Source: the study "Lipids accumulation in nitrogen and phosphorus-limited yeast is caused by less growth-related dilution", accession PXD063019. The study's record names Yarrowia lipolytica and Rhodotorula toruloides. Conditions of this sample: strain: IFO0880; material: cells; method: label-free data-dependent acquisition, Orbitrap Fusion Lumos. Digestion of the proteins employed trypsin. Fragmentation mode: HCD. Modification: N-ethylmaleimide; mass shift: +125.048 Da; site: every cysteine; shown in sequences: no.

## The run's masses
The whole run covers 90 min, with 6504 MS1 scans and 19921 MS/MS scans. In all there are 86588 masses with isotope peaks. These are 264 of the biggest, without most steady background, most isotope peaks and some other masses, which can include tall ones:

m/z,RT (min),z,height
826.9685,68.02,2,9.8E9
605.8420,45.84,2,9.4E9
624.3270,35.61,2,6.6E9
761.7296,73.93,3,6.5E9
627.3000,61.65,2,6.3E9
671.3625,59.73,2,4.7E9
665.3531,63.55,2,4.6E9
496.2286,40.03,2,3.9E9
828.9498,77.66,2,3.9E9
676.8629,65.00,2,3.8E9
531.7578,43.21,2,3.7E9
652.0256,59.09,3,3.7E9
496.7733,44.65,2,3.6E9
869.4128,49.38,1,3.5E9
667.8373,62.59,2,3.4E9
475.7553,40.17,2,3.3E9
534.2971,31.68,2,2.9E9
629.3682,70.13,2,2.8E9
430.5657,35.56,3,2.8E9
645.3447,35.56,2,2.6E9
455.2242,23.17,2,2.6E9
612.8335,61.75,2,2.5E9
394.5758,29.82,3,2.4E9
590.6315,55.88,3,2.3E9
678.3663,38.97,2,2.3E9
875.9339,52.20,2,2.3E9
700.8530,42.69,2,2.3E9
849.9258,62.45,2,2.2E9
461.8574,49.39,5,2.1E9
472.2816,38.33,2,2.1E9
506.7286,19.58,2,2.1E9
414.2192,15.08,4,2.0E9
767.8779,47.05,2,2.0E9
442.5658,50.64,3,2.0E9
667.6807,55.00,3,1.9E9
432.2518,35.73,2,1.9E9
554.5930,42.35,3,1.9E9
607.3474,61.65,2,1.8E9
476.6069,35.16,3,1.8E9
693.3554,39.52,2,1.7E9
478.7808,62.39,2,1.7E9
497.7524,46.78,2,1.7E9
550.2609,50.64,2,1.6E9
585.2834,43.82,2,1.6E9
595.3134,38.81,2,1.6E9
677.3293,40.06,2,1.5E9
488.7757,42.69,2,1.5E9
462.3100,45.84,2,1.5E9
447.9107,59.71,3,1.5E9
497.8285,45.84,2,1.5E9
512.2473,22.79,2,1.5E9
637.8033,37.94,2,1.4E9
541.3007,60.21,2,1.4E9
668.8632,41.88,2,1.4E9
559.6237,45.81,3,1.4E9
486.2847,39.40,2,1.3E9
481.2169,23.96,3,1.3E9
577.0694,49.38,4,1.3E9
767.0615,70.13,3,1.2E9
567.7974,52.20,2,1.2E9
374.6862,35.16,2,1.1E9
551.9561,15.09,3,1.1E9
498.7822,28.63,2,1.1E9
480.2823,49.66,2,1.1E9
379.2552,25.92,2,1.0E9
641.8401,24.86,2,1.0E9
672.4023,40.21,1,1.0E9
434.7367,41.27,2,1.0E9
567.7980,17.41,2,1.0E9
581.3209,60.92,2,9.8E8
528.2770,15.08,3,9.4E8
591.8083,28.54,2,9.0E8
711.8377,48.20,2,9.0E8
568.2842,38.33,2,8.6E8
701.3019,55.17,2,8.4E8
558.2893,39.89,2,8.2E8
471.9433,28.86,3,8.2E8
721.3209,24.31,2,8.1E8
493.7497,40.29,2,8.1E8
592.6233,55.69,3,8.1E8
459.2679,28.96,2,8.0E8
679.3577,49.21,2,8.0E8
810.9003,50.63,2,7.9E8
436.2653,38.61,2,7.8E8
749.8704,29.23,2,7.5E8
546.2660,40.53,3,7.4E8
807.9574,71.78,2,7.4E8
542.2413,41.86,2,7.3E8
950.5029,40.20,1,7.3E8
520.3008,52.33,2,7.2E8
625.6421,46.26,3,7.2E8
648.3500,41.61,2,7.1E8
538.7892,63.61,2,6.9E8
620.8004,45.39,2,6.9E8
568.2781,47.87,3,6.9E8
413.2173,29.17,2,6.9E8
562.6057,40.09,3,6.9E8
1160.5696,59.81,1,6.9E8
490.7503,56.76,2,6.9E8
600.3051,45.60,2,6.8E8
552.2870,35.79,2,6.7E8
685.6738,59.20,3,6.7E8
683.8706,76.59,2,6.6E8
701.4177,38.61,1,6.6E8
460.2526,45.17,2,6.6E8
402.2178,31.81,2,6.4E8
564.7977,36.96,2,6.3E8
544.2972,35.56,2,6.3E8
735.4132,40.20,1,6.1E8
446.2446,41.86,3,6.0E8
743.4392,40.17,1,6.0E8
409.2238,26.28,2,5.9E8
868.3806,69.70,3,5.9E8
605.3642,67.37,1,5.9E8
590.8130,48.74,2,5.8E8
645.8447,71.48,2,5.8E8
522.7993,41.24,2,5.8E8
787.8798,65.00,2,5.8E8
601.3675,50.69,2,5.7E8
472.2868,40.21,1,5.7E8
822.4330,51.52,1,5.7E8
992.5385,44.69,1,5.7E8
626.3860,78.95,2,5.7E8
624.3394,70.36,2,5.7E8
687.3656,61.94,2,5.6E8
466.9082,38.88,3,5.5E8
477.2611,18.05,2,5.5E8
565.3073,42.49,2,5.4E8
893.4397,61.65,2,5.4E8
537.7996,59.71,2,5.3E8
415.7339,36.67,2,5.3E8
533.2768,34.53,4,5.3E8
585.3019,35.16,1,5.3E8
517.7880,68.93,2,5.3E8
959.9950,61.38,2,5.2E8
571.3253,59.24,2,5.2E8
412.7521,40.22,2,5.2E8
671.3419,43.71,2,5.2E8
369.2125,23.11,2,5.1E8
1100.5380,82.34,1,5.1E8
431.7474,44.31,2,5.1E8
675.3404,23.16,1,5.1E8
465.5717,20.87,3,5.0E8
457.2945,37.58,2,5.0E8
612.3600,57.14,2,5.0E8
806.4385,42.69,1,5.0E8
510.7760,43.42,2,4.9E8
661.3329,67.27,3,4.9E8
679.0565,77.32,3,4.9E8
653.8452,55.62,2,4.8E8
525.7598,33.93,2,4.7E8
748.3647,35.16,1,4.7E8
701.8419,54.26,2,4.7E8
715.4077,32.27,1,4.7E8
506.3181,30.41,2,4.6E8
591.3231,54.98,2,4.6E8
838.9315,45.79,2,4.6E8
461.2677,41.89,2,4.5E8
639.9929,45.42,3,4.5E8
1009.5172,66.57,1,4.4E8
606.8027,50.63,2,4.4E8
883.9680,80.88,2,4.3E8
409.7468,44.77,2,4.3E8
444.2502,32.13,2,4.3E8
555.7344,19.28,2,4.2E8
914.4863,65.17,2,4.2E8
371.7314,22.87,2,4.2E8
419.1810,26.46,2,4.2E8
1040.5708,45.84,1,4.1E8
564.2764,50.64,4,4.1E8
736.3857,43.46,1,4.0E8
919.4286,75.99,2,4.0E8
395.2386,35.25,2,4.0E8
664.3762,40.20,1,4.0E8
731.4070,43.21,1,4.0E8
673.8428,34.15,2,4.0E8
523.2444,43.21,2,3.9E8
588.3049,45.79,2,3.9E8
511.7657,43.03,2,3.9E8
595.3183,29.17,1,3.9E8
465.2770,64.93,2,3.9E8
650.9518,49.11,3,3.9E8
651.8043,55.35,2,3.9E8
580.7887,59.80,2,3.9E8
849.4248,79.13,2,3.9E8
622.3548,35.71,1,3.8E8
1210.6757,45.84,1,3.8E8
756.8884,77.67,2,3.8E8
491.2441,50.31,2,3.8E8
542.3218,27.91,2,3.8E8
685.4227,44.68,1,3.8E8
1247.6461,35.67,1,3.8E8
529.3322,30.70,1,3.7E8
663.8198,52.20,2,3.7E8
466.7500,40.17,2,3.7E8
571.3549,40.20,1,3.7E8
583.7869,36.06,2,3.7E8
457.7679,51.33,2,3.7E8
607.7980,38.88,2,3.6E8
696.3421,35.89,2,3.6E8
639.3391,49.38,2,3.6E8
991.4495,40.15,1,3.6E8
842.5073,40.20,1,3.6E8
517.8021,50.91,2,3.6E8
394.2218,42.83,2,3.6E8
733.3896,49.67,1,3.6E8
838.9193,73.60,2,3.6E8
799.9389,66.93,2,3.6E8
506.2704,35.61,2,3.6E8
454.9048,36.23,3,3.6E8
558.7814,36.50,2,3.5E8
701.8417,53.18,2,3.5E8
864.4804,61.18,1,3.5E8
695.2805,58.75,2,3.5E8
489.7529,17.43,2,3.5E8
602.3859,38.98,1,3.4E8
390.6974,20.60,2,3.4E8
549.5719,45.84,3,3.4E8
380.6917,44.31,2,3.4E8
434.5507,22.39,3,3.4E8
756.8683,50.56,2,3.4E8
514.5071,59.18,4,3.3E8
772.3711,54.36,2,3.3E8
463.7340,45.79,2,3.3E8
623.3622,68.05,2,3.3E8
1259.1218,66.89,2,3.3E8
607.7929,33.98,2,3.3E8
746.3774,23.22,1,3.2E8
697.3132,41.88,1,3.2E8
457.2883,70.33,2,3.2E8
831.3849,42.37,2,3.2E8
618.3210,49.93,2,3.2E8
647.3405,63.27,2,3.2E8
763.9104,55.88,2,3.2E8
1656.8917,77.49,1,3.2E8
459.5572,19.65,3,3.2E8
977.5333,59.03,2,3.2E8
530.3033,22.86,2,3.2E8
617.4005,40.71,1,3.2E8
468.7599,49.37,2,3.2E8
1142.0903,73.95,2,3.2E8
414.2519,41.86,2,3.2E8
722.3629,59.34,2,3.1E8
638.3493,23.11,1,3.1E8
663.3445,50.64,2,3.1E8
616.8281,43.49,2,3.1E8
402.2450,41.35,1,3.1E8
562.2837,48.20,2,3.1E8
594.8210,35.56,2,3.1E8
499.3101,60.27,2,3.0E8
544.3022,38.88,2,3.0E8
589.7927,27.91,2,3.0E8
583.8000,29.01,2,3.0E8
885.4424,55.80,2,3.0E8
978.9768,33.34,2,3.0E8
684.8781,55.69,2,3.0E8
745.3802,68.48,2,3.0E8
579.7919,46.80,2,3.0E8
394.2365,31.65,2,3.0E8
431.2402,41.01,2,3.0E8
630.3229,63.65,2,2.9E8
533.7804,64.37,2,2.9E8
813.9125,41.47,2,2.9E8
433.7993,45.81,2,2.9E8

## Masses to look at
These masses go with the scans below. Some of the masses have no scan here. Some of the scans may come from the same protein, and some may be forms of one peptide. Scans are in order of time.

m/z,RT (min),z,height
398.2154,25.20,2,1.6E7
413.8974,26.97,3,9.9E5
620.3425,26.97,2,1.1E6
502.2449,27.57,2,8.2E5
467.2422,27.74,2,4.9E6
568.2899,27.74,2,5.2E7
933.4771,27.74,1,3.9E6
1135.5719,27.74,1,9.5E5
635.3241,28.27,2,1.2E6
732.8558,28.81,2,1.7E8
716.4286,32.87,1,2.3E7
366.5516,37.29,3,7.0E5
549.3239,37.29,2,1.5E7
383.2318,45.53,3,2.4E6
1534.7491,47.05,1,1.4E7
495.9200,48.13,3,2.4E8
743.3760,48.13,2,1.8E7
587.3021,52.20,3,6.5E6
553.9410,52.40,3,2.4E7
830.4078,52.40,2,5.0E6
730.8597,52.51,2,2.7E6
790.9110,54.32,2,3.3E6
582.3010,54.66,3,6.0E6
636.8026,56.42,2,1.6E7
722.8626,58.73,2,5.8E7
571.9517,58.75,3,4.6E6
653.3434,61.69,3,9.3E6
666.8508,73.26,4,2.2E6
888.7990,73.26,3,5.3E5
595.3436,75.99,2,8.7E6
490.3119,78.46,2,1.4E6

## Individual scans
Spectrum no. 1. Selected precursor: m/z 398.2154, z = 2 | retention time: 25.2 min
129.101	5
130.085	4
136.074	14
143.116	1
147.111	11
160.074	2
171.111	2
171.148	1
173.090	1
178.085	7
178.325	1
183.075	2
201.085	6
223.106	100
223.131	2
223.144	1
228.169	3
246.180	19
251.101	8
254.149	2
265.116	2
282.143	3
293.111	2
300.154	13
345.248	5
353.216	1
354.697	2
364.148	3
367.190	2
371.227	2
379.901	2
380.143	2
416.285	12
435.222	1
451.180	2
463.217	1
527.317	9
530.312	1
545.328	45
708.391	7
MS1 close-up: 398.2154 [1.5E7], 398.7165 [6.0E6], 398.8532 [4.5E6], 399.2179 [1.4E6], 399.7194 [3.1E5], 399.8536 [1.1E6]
Ions assigned: no assignments
Potential peptides: unknown

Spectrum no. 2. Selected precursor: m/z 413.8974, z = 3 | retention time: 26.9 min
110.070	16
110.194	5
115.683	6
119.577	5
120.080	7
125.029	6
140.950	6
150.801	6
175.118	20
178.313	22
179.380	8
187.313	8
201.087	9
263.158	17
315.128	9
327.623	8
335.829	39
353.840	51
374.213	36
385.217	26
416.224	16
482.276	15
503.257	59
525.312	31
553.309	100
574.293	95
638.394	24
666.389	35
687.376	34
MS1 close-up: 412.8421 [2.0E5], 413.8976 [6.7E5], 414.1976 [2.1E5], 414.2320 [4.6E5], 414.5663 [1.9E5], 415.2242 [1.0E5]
Ions assigned: 175.118: y1, 374.213: y3, 503.257: y4, 574.293: y5, 687.376: y6, 385.217: b3, 482.276: b4, 553.309: b5, 666.389: b6, 525.312: a5, 638.394: a6, 201.087: AE internal
Potential peptides:
#1 IRDPALAEQAR [99%]
Protein: RNase III domain-containing protein (AAT19DRAFT_12885, A0A2T0ACZ2)

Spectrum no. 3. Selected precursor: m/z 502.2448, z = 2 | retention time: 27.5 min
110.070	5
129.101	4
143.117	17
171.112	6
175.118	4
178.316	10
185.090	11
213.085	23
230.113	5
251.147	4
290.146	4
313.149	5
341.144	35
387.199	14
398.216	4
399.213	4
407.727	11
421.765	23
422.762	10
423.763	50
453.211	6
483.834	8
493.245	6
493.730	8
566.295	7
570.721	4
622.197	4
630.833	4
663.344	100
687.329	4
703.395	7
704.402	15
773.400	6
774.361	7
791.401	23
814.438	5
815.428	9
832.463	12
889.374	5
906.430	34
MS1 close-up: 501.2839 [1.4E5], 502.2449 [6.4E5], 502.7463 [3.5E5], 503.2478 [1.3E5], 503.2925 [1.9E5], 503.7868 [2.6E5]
Ions assigned: 290.146: y2, 453.211: y3, 566.295: y4, 663.344: y5, 791.401: y6, 906.430: y7, 213.085: b2, 341.144: b3, 773.400: y6-H2O, 387.199: y6-H2O²⁺, 185.090: a2, 313.149: a3, 493.245: precursor-H2O²⁺, 493.730: precursor-NH3²⁺
Potential peptides:
#1 PDQPLYRD [99%]
Protein: RHTO0S06e06876g1_1 (RHTO0S_06e06876g, A0A061AX82)

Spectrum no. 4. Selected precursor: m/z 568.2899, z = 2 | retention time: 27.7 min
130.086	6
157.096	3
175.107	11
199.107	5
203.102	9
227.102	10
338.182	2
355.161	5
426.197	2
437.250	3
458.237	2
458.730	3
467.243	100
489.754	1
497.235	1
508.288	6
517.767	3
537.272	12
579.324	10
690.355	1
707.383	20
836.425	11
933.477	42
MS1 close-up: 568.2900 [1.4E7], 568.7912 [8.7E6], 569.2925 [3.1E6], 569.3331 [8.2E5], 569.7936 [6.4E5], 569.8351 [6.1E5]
Ions assigned: 338.182: y2, 437.250: y3, 508.288: y4, 579.324: y5, 707.383: y6, 836.425: y7, 933.477: y8, 467.243: y8²⁺, 517.767: y9²⁺, 203.102: b2, 690.355: y6-NH3, 458.237: y8-H2O²⁺, 458.730: y8-NH3²⁺, 175.107: a2, 199.107: TP internal, 227.102: PE internal, 355.161: PEQ internal, 426.197: PEQA internal, 497.235: PEQAA internal
Potential peptides:
#1 TTPEQAAVYR [99%]
Protein: RHTO0S01e04896g1_1 (RHTO0S_01e04896g, A0A061ADP5)

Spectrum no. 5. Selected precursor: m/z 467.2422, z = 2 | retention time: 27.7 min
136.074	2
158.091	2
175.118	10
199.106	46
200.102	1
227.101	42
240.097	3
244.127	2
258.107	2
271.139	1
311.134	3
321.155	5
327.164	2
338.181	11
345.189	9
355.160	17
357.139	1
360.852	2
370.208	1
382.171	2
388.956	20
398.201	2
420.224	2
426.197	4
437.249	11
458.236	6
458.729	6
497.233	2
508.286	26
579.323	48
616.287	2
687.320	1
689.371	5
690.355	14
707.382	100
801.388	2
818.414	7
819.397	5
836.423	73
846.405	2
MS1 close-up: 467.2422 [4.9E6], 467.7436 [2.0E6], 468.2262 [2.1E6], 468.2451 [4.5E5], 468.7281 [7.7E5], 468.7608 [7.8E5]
Compared with scan 4, this peptide measures about 202.10 Da lighter. The two peak together, so the shorter may have broken off the longer in the ion source. Recurring here: scan 4's y2, y3, y4, y5, y6 and y7.
Ions assigned: 175.118: y1, 338.181: y2, 437.249: y3, 508.286: y4, 579.323: y5, 707.382: y6, 836.423: y7, 227.101: b2, 355.160: b3, 426.197: b4, 497.233: b5, 158.091: y1-NH3, 321.155: y2-NH3, 420.224: y3-NH3, 690.355: y6-NH3, 818.414: y7-H2O, 819.397: y7-NH3, 199.106: a2, 327.164: a3, 398.201: a4, 458.236: precursor-H2O²⁺, 458.729: precursor-NH3²⁺, 200.102: QA internal, 240.097: EQ-H2O internal, 258.107: EQ internal, 271.139: QAA internal, 370.208: QAAV internal, 136.074: Y immonium
Potential peptides:
#1 PEQAAVYR [99%]
Protein: RHTO0S01e04896g1_1 (RHTO0S_01e04896g, A0A061ADP5)

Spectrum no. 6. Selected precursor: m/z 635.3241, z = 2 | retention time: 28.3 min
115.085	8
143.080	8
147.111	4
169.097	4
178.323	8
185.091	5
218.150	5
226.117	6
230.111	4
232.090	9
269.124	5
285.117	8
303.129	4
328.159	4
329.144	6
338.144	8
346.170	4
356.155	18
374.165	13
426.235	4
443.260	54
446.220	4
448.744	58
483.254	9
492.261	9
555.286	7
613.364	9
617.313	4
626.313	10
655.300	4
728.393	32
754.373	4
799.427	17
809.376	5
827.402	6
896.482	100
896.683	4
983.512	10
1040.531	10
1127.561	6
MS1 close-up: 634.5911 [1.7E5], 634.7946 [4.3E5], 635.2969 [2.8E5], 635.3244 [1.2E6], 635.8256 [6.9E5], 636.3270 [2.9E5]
Ions assigned: 147.111: y1, 218.150: y2, 443.260: y4, 613.364: y6, 728.393: y7, 799.427: y8, 896.482: y9, 448.744: y9²⁺, 983.512: y10, 492.261: y10²⁺, 1040.531: y11, 1127.561: y12, 143.080: b2, 230.111: b3, 374.165: b5, 426.235: y4-NH3, 483.254: y10-H2O²⁺, 555.286: y12-H2O²⁺, 269.124: b4-H2O, 356.155: b5-H2O, 809.376: b10-H2O, 115.085: a2, 346.170: a5, 626.313: precursor-H2O²⁺, 169.097: PA internal, 185.091: SP internal, 226.117: PQ internal, 232.090: SGS internal, 303.129: ASGS internal, 329.144: SGSP internal
Potential peptides:
#1 AASGSPAN[Deamidated]GIPQAK [99%]
Protein: BY PROTMAP: gi|647403466|emb|CDR49580.1| RHTO0S28e00892g1_1 [Rhodosporidium toruloides] (FGENESH: predicted gene_5.225, A0A0K3CAR3)

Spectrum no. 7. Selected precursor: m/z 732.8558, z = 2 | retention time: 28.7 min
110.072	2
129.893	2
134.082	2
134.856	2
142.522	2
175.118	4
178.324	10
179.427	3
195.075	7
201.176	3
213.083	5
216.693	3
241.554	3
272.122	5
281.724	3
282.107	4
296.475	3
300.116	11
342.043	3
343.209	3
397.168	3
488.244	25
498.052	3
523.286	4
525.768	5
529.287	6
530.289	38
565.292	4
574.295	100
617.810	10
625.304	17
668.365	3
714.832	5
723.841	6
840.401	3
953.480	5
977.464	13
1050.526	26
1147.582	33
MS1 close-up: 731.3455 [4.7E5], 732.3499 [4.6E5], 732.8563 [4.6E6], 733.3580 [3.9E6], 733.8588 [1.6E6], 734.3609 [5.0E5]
Ions assigned: 175.118: y1, 488.244: y4, 625.304: y5, 953.480: y8, 1050.526: y9, 525.768: y9²⁺, 1147.582: y10, 574.295: y10²⁺, 617.810: y11²⁺, 840.401: b8, 977.464: b9, 565.292: y10-H2O²⁺, 213.083: b2-H2O, 300.116: b3-H2O, 397.168: b4-H2O, 723.841: precursor-H2O²⁺, 272.122: SSP internal, 523.286: PPSQI internal, 110.072: H immonium
Potential peptides:
#1 [Acetyl]-TSSPPSQIHPSER [99%]
Protein: RNase III domain-containing protein (AAT19DRAFT_12885, A0A2T0ACZ2)

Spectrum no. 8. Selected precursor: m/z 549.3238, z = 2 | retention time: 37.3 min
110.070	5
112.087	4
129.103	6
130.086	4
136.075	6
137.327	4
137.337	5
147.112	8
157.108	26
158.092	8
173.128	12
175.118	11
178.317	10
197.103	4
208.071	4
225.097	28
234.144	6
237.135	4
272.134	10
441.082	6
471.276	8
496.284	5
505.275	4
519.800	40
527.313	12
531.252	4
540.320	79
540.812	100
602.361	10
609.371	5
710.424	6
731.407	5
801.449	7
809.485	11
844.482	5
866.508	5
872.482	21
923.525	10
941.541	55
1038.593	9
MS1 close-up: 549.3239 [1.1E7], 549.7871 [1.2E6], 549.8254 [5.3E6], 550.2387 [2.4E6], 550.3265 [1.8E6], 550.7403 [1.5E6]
Ions assigned: 175.118: y1, 602.361: y6, 731.407: y7, 844.482: y8, 941.541: y9, 471.276: y9²⁺, 496.284: b4, 609.371: b5, 710.424: b6, 809.485: b7, 866.508: b8, 923.525: b9, 157.108: y1-H2O, 158.092: y1-NH3, 272.134: y3-NH3, 237.135: b2-NH3, 540.320: precursor-H2O²⁺, 540.812: precursor-NH3²⁺, 112.087: R-NH3 immonium
Potential peptides:
#1 RPLEITVGGR [99%]
Protein: BY PROTMAP: gi|342319919|gb|EGU11864.1| Pre-mRNA-processing ATP-dependent RNA helicase PRP5 [Rhodotorula glutinis ATCC 204091] (FGENESH: predicted gene_2.226, A0A0K3CDE0)

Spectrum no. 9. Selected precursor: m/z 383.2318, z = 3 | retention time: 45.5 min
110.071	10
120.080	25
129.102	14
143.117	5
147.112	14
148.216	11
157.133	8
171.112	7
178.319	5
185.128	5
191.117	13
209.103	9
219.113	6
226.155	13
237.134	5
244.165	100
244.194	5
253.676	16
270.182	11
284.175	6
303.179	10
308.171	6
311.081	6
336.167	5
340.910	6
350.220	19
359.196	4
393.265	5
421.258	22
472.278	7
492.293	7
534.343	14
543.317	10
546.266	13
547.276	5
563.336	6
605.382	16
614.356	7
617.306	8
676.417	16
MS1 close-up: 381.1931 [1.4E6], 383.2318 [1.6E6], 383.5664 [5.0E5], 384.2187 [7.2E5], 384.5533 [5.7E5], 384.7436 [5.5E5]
Ions assigned: 147.112: y1, 244.165: y2, 359.196: y3, 472.278: y4, 543.317: y5, 614.356: y6, 350.220: b3, 421.258: b4, 534.343: b5, 605.382: b6, 676.417: b7, 129.102: y1-H2O, 226.155: y2-H2O, 492.293: b10-H2O²⁺, 393.265: a4, 157.133: AI-CO internal, 185.128: AI internal, 209.103: HA internal, 237.134: VH internal, 308.171: VHA internal, 110.071: H immonium
Potential peptides:
#1 LVHAIAALDPK [99%]
Protein: Uncharacterized protein (AAT19DRAFT_13918, A0A2T0AAA3)

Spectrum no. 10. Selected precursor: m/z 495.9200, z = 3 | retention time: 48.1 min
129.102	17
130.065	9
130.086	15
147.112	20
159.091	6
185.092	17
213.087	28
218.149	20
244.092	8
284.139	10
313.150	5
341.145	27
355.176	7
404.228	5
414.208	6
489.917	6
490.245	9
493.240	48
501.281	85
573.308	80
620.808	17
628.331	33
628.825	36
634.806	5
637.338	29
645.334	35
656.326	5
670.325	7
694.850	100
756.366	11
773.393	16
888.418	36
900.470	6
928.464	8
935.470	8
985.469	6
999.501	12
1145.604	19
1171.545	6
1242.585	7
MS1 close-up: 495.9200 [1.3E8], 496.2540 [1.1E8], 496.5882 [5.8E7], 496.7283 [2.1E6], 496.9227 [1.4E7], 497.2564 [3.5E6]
Relative to scan 3, this peptide measures about 482.26 Da heavier. Recurring here: that scan's b2 and b3. Moved by the same mass: that scan's y3 to 935.470 (y7 here), y5 to 1145.604 (y9 here).
Ions assigned: 147.112: y1, 218.149: y2, 404.228: y3, 501.281: y4, 935.470: y7, 1145.604: y9, 573.308: y9²⁺, 637.338: y10²⁺, 694.850: y11²⁺, 213.087: b2, 341.145: b3, 985.469: b8, 493.240: b8²⁺, 634.806: b10²⁺, 670.325: b11²⁺, 129.102: y1-H2O, 130.086: y1-NH3, 628.331: y10-H2O²⁺, 628.825: y10-NH3²⁺, 185.092: a2, 313.150: a3, 489.917: precursor-H2O³⁺, 490.245: precursor-NH3³⁺, 244.092: DQ internal, 284.139: PW internal, 355.176: PWA internal, 645.334: PLYRD internal, 159.091: W immonium
Potential peptides:
#1 PDQPLYRDPWAK [99%]
Protein: RHTO0S06e06876g1_1 (RHTO0S_06e06876g, A0A061AX82)

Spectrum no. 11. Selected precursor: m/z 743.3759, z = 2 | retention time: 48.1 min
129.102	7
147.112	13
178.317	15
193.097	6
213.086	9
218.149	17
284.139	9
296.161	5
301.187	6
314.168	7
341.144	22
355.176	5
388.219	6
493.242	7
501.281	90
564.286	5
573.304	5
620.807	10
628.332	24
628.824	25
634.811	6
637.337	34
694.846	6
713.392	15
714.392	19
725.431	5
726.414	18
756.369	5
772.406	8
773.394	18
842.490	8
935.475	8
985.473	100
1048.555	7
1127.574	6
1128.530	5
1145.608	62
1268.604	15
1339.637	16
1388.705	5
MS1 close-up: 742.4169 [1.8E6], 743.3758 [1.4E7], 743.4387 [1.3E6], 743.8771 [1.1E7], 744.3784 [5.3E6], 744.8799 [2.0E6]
The same neutral mass as scan 10, in a different charge state and at about the same time. The peaks in common include that scan's y1, y2, y4, y7, y9, y9²⁺, y10²⁺ and y11²⁺.
Ions assigned: 147.112: y1, 218.149: y2, 501.281: y4, 772.406: y6, 935.475: y7, 1048.555: y8, 1145.608: y9, 573.304: y9²⁺, 637.337: y10²⁺, 1388.705: y11, 694.846: y11²⁺, 213.086: b2, 341.144: b3, 985.473: b8, 493.242: b8²⁺, 1268.604: b10, 634.811: b10²⁺, 1339.637: b11, 129.102: y1-H2O, 628.332: y10-H2O²⁺, 628.824: y10-NH3²⁺, 284.139: PW internal, 355.176: PWA internal
Potential peptides:
#1 PDQPLYRDPWAK [99%]
Protein: RHTO0S06e06876g1_1 (RHTO0S_06e06876g, A0A061AX82)

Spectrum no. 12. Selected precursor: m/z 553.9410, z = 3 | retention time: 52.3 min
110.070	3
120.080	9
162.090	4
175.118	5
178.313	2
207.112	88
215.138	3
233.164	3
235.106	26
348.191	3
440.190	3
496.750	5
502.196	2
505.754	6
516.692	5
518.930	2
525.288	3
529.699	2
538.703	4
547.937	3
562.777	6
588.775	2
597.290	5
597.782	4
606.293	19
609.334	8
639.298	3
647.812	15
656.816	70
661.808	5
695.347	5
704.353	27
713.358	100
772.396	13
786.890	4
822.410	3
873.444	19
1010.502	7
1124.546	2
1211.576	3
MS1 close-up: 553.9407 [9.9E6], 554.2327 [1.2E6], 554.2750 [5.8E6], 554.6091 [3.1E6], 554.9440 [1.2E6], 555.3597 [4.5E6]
Ions assigned: 175.118: y1, 609.334: y5, 772.396: y6, 873.444: y7, 1010.502: y8, 505.754: y8²⁺, 1124.546: y9, 562.777: y9²⁺, 1211.576: y10, 606.293: y10²⁺, 656.816: y11²⁺, 713.358: y12²⁺, 786.890: y13²⁺, 235.106: b2, 348.191: b3, 496.750: y8-H2O²⁺, 597.290: y10-H2O²⁺, 597.782: y10-NH3²⁺, 647.812: y11-H2O²⁺, 704.353: y12-H2O²⁺, 207.112: a2, 547.937: precursor-H2O³⁺, 215.138: LT internal, 440.190: TSNH internal, 110.070: H immonium, 120.080: F immonium
Potential peptides:
#1 SFLTSNHTYSYLAR [99%]
Protein: RNase III domain-containing protein (AAT19DRAFT_12885, A0A2T0ACZ2)

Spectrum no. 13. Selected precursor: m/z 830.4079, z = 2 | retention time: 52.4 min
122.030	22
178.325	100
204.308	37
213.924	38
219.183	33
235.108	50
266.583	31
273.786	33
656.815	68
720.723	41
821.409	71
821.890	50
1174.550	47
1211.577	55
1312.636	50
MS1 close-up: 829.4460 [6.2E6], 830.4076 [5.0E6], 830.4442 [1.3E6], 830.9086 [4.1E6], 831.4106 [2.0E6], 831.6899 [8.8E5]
Same neutral mass as scan 12, at another charge and at about the same time. Recurring here: scan 12's b2, y10 and y11²⁺.
Ions assigned: 1211.577: y10, 1312.636: y11, 656.815: y11²⁺, 235.108: b2, 821.409: precursor-H2O²⁺, 821.890: precursor-NH3²⁺
Potential peptides:
#1 SFLTSNHTYSYLAR [60%]
#2 another sequence or form [40%]
Protein: RNase III domain-containing protein (AAT19DRAFT_12885, A0A2T0ACZ2), if the peptide is right

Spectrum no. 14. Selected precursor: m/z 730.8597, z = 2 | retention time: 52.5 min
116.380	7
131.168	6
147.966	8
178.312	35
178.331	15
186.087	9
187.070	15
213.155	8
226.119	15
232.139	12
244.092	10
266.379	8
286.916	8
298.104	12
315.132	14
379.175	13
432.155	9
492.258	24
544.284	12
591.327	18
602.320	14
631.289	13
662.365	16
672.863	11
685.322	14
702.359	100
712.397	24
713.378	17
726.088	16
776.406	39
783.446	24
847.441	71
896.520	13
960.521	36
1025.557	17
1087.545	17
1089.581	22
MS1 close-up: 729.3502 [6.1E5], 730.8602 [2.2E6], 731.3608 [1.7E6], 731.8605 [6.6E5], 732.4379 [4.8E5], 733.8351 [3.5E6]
Ions assigned: 232.139: y2, 379.175: y3, 492.258: y4, 591.327: y5, 662.365: y6, 776.406: y7, 847.441: y8, 960.521: y9, 1089.581: y10, 702.359: y13²⁺, 187.070: b2, 244.092: b3, 685.322: b7, 783.446: y8-CH4SO, 186.087: GQ internal, 315.132: EGQ internal
Potential peptides:
#1 GEGQELANAVIM[Oxidation]GR [99%]
Protein: BY PROTMAP: gi|342319919|gb|EGU11864.1| Pre-mRNA-processing ATP-dependent RNA helicase PRP5 [Rhodotorula glutinis ATCC 204091] (FGENESH: predicted gene_2.226, A0A0K3CDE0)

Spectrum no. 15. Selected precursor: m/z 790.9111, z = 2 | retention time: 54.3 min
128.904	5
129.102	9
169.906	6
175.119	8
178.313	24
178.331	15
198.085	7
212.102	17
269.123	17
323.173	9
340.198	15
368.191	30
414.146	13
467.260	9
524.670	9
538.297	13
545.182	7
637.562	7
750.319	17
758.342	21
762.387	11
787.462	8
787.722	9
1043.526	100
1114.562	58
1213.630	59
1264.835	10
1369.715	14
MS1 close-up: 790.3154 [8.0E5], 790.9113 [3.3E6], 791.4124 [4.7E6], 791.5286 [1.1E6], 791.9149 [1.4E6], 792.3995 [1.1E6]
Ions assigned: 175.119: y1, 1043.526: y8, 1114.562: y9, 1213.630: y10, 1369.715: y12, 212.102: b2, 269.123: b3, 368.191: b4, 467.260: b5, 538.297: b6, 340.198: a4
Potential peptides:
#1 PNGVVAPQNEIWTR [90%]
Protein: Uncharacterized protein (AAT19DRAFT_13918, A0A2T0AAA3)

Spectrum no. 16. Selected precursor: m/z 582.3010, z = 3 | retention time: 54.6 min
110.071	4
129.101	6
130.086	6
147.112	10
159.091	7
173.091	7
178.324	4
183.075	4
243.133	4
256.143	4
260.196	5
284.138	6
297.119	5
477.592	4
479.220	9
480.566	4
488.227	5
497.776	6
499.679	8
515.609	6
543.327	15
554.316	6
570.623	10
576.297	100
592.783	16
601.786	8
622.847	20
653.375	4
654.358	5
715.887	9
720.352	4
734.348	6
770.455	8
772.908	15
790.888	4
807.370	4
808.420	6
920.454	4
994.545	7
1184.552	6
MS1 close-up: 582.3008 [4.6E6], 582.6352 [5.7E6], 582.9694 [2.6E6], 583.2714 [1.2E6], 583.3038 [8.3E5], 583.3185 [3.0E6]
Ions assigned: 147.112: y1, 260.196: y2, 543.327: y4, 770.455: y6, 994.545: y8, 497.776: y8²⁺, 554.316: y9²⁺, 622.847: y10²⁺, 715.887: y11²⁺, 477.592: y11³⁺, 772.908: y12²⁺, 515.609: y12³⁺, 808.420: y13²⁺, 488.227: b8²⁺, 601.786: b10²⁺, 129.101: y1-H2O, 130.086: y1-NH3, 654.358: y5-NH3, 183.075: b2-H2O, 297.119: b3-H2O, 479.220: b8-H2O²⁺, 1184.552: b10-H2O, 592.783: b10-H2O²⁺, 734.348: b12-H2O²⁺, 790.888: b13-H2O²⁺, 173.091: a2, 576.297: precursor-H2O³⁺, 256.143: PW-CO internal, 284.138: PW internal, 110.071: H immonium, 159.091: W immonium
Potential peptides:
#1 EANWHISHVQPWLK [99%]
Protein: Probable methionine--tRNA ligase, mitochondrial (FGENESH: predicted gene_7.383, A0A0K3CHM2)

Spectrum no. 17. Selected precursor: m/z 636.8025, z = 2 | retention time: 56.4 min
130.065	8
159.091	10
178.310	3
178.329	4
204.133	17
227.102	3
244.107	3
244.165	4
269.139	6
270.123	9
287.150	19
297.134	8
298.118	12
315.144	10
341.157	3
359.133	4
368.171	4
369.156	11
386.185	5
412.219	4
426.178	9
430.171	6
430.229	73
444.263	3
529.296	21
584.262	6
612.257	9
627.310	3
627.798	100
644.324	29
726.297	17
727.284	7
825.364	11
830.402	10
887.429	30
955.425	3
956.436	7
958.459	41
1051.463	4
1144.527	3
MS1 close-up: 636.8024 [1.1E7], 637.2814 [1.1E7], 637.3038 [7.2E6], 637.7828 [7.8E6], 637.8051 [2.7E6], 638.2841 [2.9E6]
Ions assigned: 204.133: y2, 430.229: y4, 529.296: y5, 644.324: y6, 830.402: y7, 887.429: y8, 958.459: y9, 1144.527: y10, 315.144: b2, 386.185: b3, 412.219: y4-H2O, 297.134: b2-H2O, 298.118: b2-NH3, 368.171: b3-H2O, 369.156: b3-NH3, 426.178: b4-NH3, 612.257: b5-NH3, 726.297: b6-H2O, 727.284: b6-NH3, 825.364: b7-H2O, 1051.463: b9-H2O, 287.150: a2, 627.798: precursor-H2O²⁺, 227.102: PE internal, 244.107: GW internal, 359.133: GWD internal, 430.171: AGWD internal, 159.091: W immonium
Potential peptides:
#1 QWAGWDVPEGK [99%]
Protein: BY PROTMAP: gi|342319919|gb|EGU11864.1| Pre-mRNA-processing ATP-dependent RNA helicase PRP5 [Rhodotorula glutinis ATCC 204091] (FGENESH: predicted gene_2.226, A0A0K3CDE0)

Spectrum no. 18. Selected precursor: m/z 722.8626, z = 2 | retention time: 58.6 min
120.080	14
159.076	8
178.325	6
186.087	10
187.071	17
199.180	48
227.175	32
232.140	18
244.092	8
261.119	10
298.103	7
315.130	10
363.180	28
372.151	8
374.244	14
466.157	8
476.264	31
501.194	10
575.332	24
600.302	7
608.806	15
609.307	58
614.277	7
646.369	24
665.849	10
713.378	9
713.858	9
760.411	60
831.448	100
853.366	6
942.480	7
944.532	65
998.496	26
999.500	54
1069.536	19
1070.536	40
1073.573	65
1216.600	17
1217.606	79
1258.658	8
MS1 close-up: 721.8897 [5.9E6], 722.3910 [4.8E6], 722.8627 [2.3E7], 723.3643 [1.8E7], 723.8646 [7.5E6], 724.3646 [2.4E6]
Compared with scan 14, this peptide measures about 15.99 Da lighter. The peaks in common include scan 14's b2, b3 and y2. Shifted by that mass: scan 14's y3 to 363.180, y4 to 476.264, y5 to 575.332, y6 to 646.369, y7 to 760.411.
Ions assigned: 232.140: y2, 363.180: y3, 476.264: y4, 575.332: y5, 646.369: y6, 760.411: y7, 831.448: y8, 944.532: y9, 1073.573: y10, 1258.658: y12, 187.071: b2, 244.092: b3, 372.151: b4, 501.194: b5, 614.277: b6, 853.366: b9-NH3, 159.076: a2, 713.858: precursor-H2O²⁺, 186.087: GQ internal, 315.130: EGQ internal
Potential peptides:
#1 GEGQELANAVIMGR [99%]
Protein: BY PROTMAP: gi|342319919|gb|EGU11864.1| Pre-mRNA-processing ATP-dependent RNA helicase PRP5 [Rhodotorula glutinis ATCC 204091] (FGENESH: predicted gene_2.226, A0A0K3CDE0)

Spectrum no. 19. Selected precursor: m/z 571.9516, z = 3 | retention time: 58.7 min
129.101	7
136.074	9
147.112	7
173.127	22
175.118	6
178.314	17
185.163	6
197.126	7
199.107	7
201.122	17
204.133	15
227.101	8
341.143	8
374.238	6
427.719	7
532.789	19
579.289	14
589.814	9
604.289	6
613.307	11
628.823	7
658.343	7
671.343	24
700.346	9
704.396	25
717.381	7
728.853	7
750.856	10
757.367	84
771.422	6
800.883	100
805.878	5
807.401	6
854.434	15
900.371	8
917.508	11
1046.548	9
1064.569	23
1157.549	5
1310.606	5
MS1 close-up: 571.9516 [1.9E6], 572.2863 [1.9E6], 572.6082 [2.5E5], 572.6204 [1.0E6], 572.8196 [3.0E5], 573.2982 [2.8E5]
Ions assigned: 147.112: y1, 204.133: y2, 374.238: y4, 604.289: y6, 717.381: y7, 854.434: y8, 427.719: y8²⁺, 1064.569: y10, 532.789: y10²⁺, 589.814: y11²⁺, 671.343: y12²⁺, 728.853: y13²⁺, 757.367: y14²⁺, 800.883: y15²⁺, 201.122: b2, 129.101: y1-H2O, 700.346: y7-NH3, 1046.548: y10-H2O, 173.127: a2, 136.074: Y immonium
Potential peptides:
#1 LSGDYNPLHIDDAVGK [99%]
Protein: RHTO0S01e04896g1_1 (RHTO0S_01e04896g, A0A061ADP5)

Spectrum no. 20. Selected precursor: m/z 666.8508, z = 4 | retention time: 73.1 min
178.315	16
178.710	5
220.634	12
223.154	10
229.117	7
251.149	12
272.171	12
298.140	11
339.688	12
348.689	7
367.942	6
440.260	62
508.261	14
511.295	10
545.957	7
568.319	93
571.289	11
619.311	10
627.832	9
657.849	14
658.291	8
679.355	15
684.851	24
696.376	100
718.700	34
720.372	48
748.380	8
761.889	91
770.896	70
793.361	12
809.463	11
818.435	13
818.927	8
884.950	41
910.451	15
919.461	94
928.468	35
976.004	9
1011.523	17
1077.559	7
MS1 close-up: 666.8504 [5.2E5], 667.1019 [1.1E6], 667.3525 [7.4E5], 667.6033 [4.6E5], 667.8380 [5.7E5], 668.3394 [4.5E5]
Ions assigned: 272.171: y2, 440.260: y4, 220.634: y4²⁺, 511.295: y5, 568.319: y6, 696.376: y7, 348.689: y7²⁺, 809.463: y8, 1011.523: y10, 251.149: b2, 571.289: b11²⁺, 627.832: b12²⁺, 684.851: b13²⁺, 720.372: b14²⁺, 770.896: b15²⁺, 884.950: b17²⁺, 928.468: b18²⁺, 619.311: b18³⁺, 1077.559: b21²⁺, 718.700: b21³⁺, 679.355: y7-NH3, 761.889: b15-H2O²⁺, 818.435: b16-H2O²⁺, 818.927: b16-NH3²⁺, 919.461: b18-H2O²⁺, 976.004: b19-H2O²⁺, 223.154: a2, 229.117: ID internal
Potential peptides:
#1 HLAASANPLHEINATIDSIQGAPAPR [99%]
Protein: Zn(2)-C6 fungal-type domain-containing protein (AAT19DRAFT_16354, A0A2T0A354)

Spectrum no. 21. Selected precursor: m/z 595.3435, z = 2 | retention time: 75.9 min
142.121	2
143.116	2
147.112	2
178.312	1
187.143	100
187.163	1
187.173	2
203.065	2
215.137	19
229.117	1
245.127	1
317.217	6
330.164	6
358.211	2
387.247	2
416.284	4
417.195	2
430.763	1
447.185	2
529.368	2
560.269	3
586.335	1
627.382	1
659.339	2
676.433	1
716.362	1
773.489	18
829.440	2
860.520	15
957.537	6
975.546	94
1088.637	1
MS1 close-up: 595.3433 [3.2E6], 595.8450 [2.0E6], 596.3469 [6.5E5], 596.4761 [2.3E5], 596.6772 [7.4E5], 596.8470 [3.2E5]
Ions assigned: 147.112: y1, 317.217: y3, 416.284: y4, 529.368: y5, 676.433: y6, 773.489: y7, 387.247: y7²⁺, 860.520: y8, 430.763: y8²⁺, 975.546: y9, 1088.637: y10, 215.137: b2, 330.164: b3, 417.195: b4, 957.537: y9-H2O, 187.143: a2, 586.335: precursor-H2O²⁺, 203.065: DS internal, 229.117: ID internal, 245.127: PF internal, 358.211: PFL internal, 447.185: DSPF internal, 627.382: PFLVGL internal
Potential peptides:
#1 TIDSPFLVGLK [99%]
Protein: RHTO0S16e00870g1_1 (RHTO0S_16e00870g, A0A061BJK8)

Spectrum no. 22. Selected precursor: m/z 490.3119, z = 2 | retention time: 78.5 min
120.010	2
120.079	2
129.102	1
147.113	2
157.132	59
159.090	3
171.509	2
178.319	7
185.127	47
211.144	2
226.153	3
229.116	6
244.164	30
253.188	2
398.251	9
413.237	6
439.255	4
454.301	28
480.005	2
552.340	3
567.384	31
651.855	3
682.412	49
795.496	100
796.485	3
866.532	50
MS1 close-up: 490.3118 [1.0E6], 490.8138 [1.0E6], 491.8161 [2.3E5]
Ions assigned: 147.113: y1, 244.164: y2, 454.301: y4, 567.384: y5, 682.412: y6, 795.496: y7, 398.251: y7²⁺, 866.532: y8, 185.127: b2, 413.237: b4, 129.102: y1-H2O, 226.153: y2-H2O, 157.132: a2, 211.144: LP internal, 229.116: LD internal, 439.255: LDLP internal
Potential peptides:
#1 LALDLPLPK [99%]
Protein: Probable methionine--tRNA ligase, mitochondrial (FGENESH: predicted gene_7.383, A0A0K3CHM2)

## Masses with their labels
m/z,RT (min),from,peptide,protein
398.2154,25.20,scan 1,unlabelled,-
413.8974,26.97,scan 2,IRDPALAEQAR,RNase III domain-containing protein (A0A2T0ACZ2)
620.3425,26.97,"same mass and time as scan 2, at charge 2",IRDPALAEQAR,RNase III domain-containing protein (A0A2T0ACZ2)
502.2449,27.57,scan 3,PDQPLYRD,RHTO0S06e06876g1_1 (A0A061AX82)
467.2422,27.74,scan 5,PEQAAVYR,RHTO0S01e04896g1_1 (A0A061ADP5)
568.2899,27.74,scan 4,TTPEQAAVYR,RHTO0S01e04896g1_1 (A0A061ADP5)
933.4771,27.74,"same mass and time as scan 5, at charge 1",PEQAAVYR,RHTO0S01e04896g1_1 (A0A061ADP5)
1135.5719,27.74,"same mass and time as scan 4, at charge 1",TTPEQAAVYR,RHTO0S01e04896g1_1 (A0A061ADP5)
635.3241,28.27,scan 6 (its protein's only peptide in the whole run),AASGSPAN[Deamidated]GIPQAK,BY PROTMAP: gi|647403466|emb|CDR49580.1| RHTO0S28e00892g1_1 [Rhodosporidium toruloides] (A0A0K3CAR3) (rests on one peptide)
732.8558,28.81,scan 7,[Acetyl]-TSSPPSQIHPSER,RNase III domain-containing protein (A0A2T0ACZ2)
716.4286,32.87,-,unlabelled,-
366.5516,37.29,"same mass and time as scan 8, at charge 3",RPLEITVGGR,BY PROTMAP: gi|342319919|gb|EGU11864.1| Pre-mRNA-processing ATP-dependent RNA helicase PRP5 [Rhodotorula glutinis ATCC 204091] (A0A0K3CDE0)
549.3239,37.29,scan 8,RPLEITVGGR,BY PROTMAP: gi|342319919|gb|EGU11864.1| Pre-mRNA-processing ATP-dependent RNA helicase PRP5 [Rhodotorula glutinis ATCC 204091] (A0A0K3CDE0)
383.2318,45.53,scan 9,LVHAIAALDPK,Uncharacterized protein (A0A2T0AAA3)
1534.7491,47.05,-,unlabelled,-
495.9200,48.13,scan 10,PDQPLYRDPWAK,RHTO0S06e06876g1_1 (A0A061AX82)
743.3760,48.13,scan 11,PDQPLYRDPWAK,RHTO0S06e06876g1_1 (A0A061AX82)
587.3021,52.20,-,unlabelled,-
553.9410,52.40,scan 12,SFLTSNHTYSYLAR,RNase III domain-containing protein (A0A2T0ACZ2)
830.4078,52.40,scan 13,SFLTSNHTYSYLAR (uncertain),"RNase III domain-containing protein (A0A2T0ACZ2), if the peptide is right"
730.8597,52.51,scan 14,GEGQELANAVIM[Oxidation]GR,BY PROTMAP: gi|342319919|gb|EGU11864.1| Pre-mRNA-processing ATP-dependent RNA helicase PRP5 [Rhodotorula glutinis ATCC 204091] (A0A0K3CDE0)
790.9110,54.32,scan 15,PNGVVAPQNEIWTR,Uncharacterized protein (A0A2T0AAA3)
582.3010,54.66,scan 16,EANWHISHVQPWLK,"Probable methionine--tRNA ligase, mitochondrial (A0A0K3CHM2)"
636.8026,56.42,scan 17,QWAGWDVPEGK,BY PROTMAP: gi|342319919|gb|EGU11864.1| Pre-mRNA-processing ATP-dependent RNA helicase PRP5 [Rhodotorula glutinis ATCC 204091] (A0A0K3CDE0)
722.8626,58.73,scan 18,GEGQELANAVIMGR,BY PROTMAP: gi|342319919|gb|EGU11864.1| Pre-mRNA-processing ATP-dependent RNA helicase PRP5 [Rhodotorula glutinis ATCC 204091] (A0A0K3CDE0)
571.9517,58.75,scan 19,LSGDYNPLHIDDAVGK,RHTO0S01e04896g1_1 (A0A061ADP5)
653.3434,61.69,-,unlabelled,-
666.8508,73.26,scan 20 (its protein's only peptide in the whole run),HLAASANPLHEINATIDSIQGAPAPR,Zn(2)-C6 fungal-type domain-containing protein (A0A2T0A354) (rests on one peptide)
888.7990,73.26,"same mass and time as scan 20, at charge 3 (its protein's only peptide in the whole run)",HLAASANPLHEINATIDSIQGAPAPR,Zn(2)-C6 fungal-type domain-containing protein (A0A2T0A354) (rests on one peptide)
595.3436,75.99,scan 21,TIDSPFLVGLK,RHTO0S16e00870g1_1 (A0A061BJK8)
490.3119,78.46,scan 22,LALDLPLPK,"Probable methionine--tRNA ligase, mitochondrial (A0A0K3CHM2)"

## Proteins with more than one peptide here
- Scans 2, 7 and 12: 3 peptides of RNase III domain-containing protein (AAT19DRAFT_12885, A0A2T0ACZ2). These scans cover residues 2-14, 41-51 and 112-125 of its 360 residues. Scan 13 may belong here too.
- Scans 3, 10 and 11: 2 peptides of RHTO0S06e06876g1_1 (RHTO0S_06e06876g, A0A061AX82). These scans cover residues 2-13 of its 65 residues.
- Scans 4, 5 and 19: 3 peptides of RHTO0S01e04896g1_1 (RHTO0S_01e04896g, A0A061ADP5). These scans cover residues 192-217 of its 314 residues.
- Scans 8, 14, 17 and 18: 3 peptides of BY PROTMAP: gi|342319919|gb|EGU11864.1| Pre-mRNA-processing ATP-dependent RNA helicase PRP5 [Rhodotorula glutinis ATCC 204091] (FGENESH: predicted gene_2.226, A0A0K3CDE0). These scans cover residues 779-788, 1355-1368 and 1499-1509 of its 1534 residues.
- Scans 9 and 15: 2 peptides of Uncharacterized protein (AAT19DRAFT_13918, A0A2T0AAA3). These scans cover residues 410-423 and 601-611 of its 741 residues.
- Scans 16 and 22: 2 peptides of Probable methionine--tRNA ligase, mitochondrial (FGENESH: predicted gene_7.383, A0A0K3CHM2). These scans cover residues 332-340 and 480-493 of its 578 residues.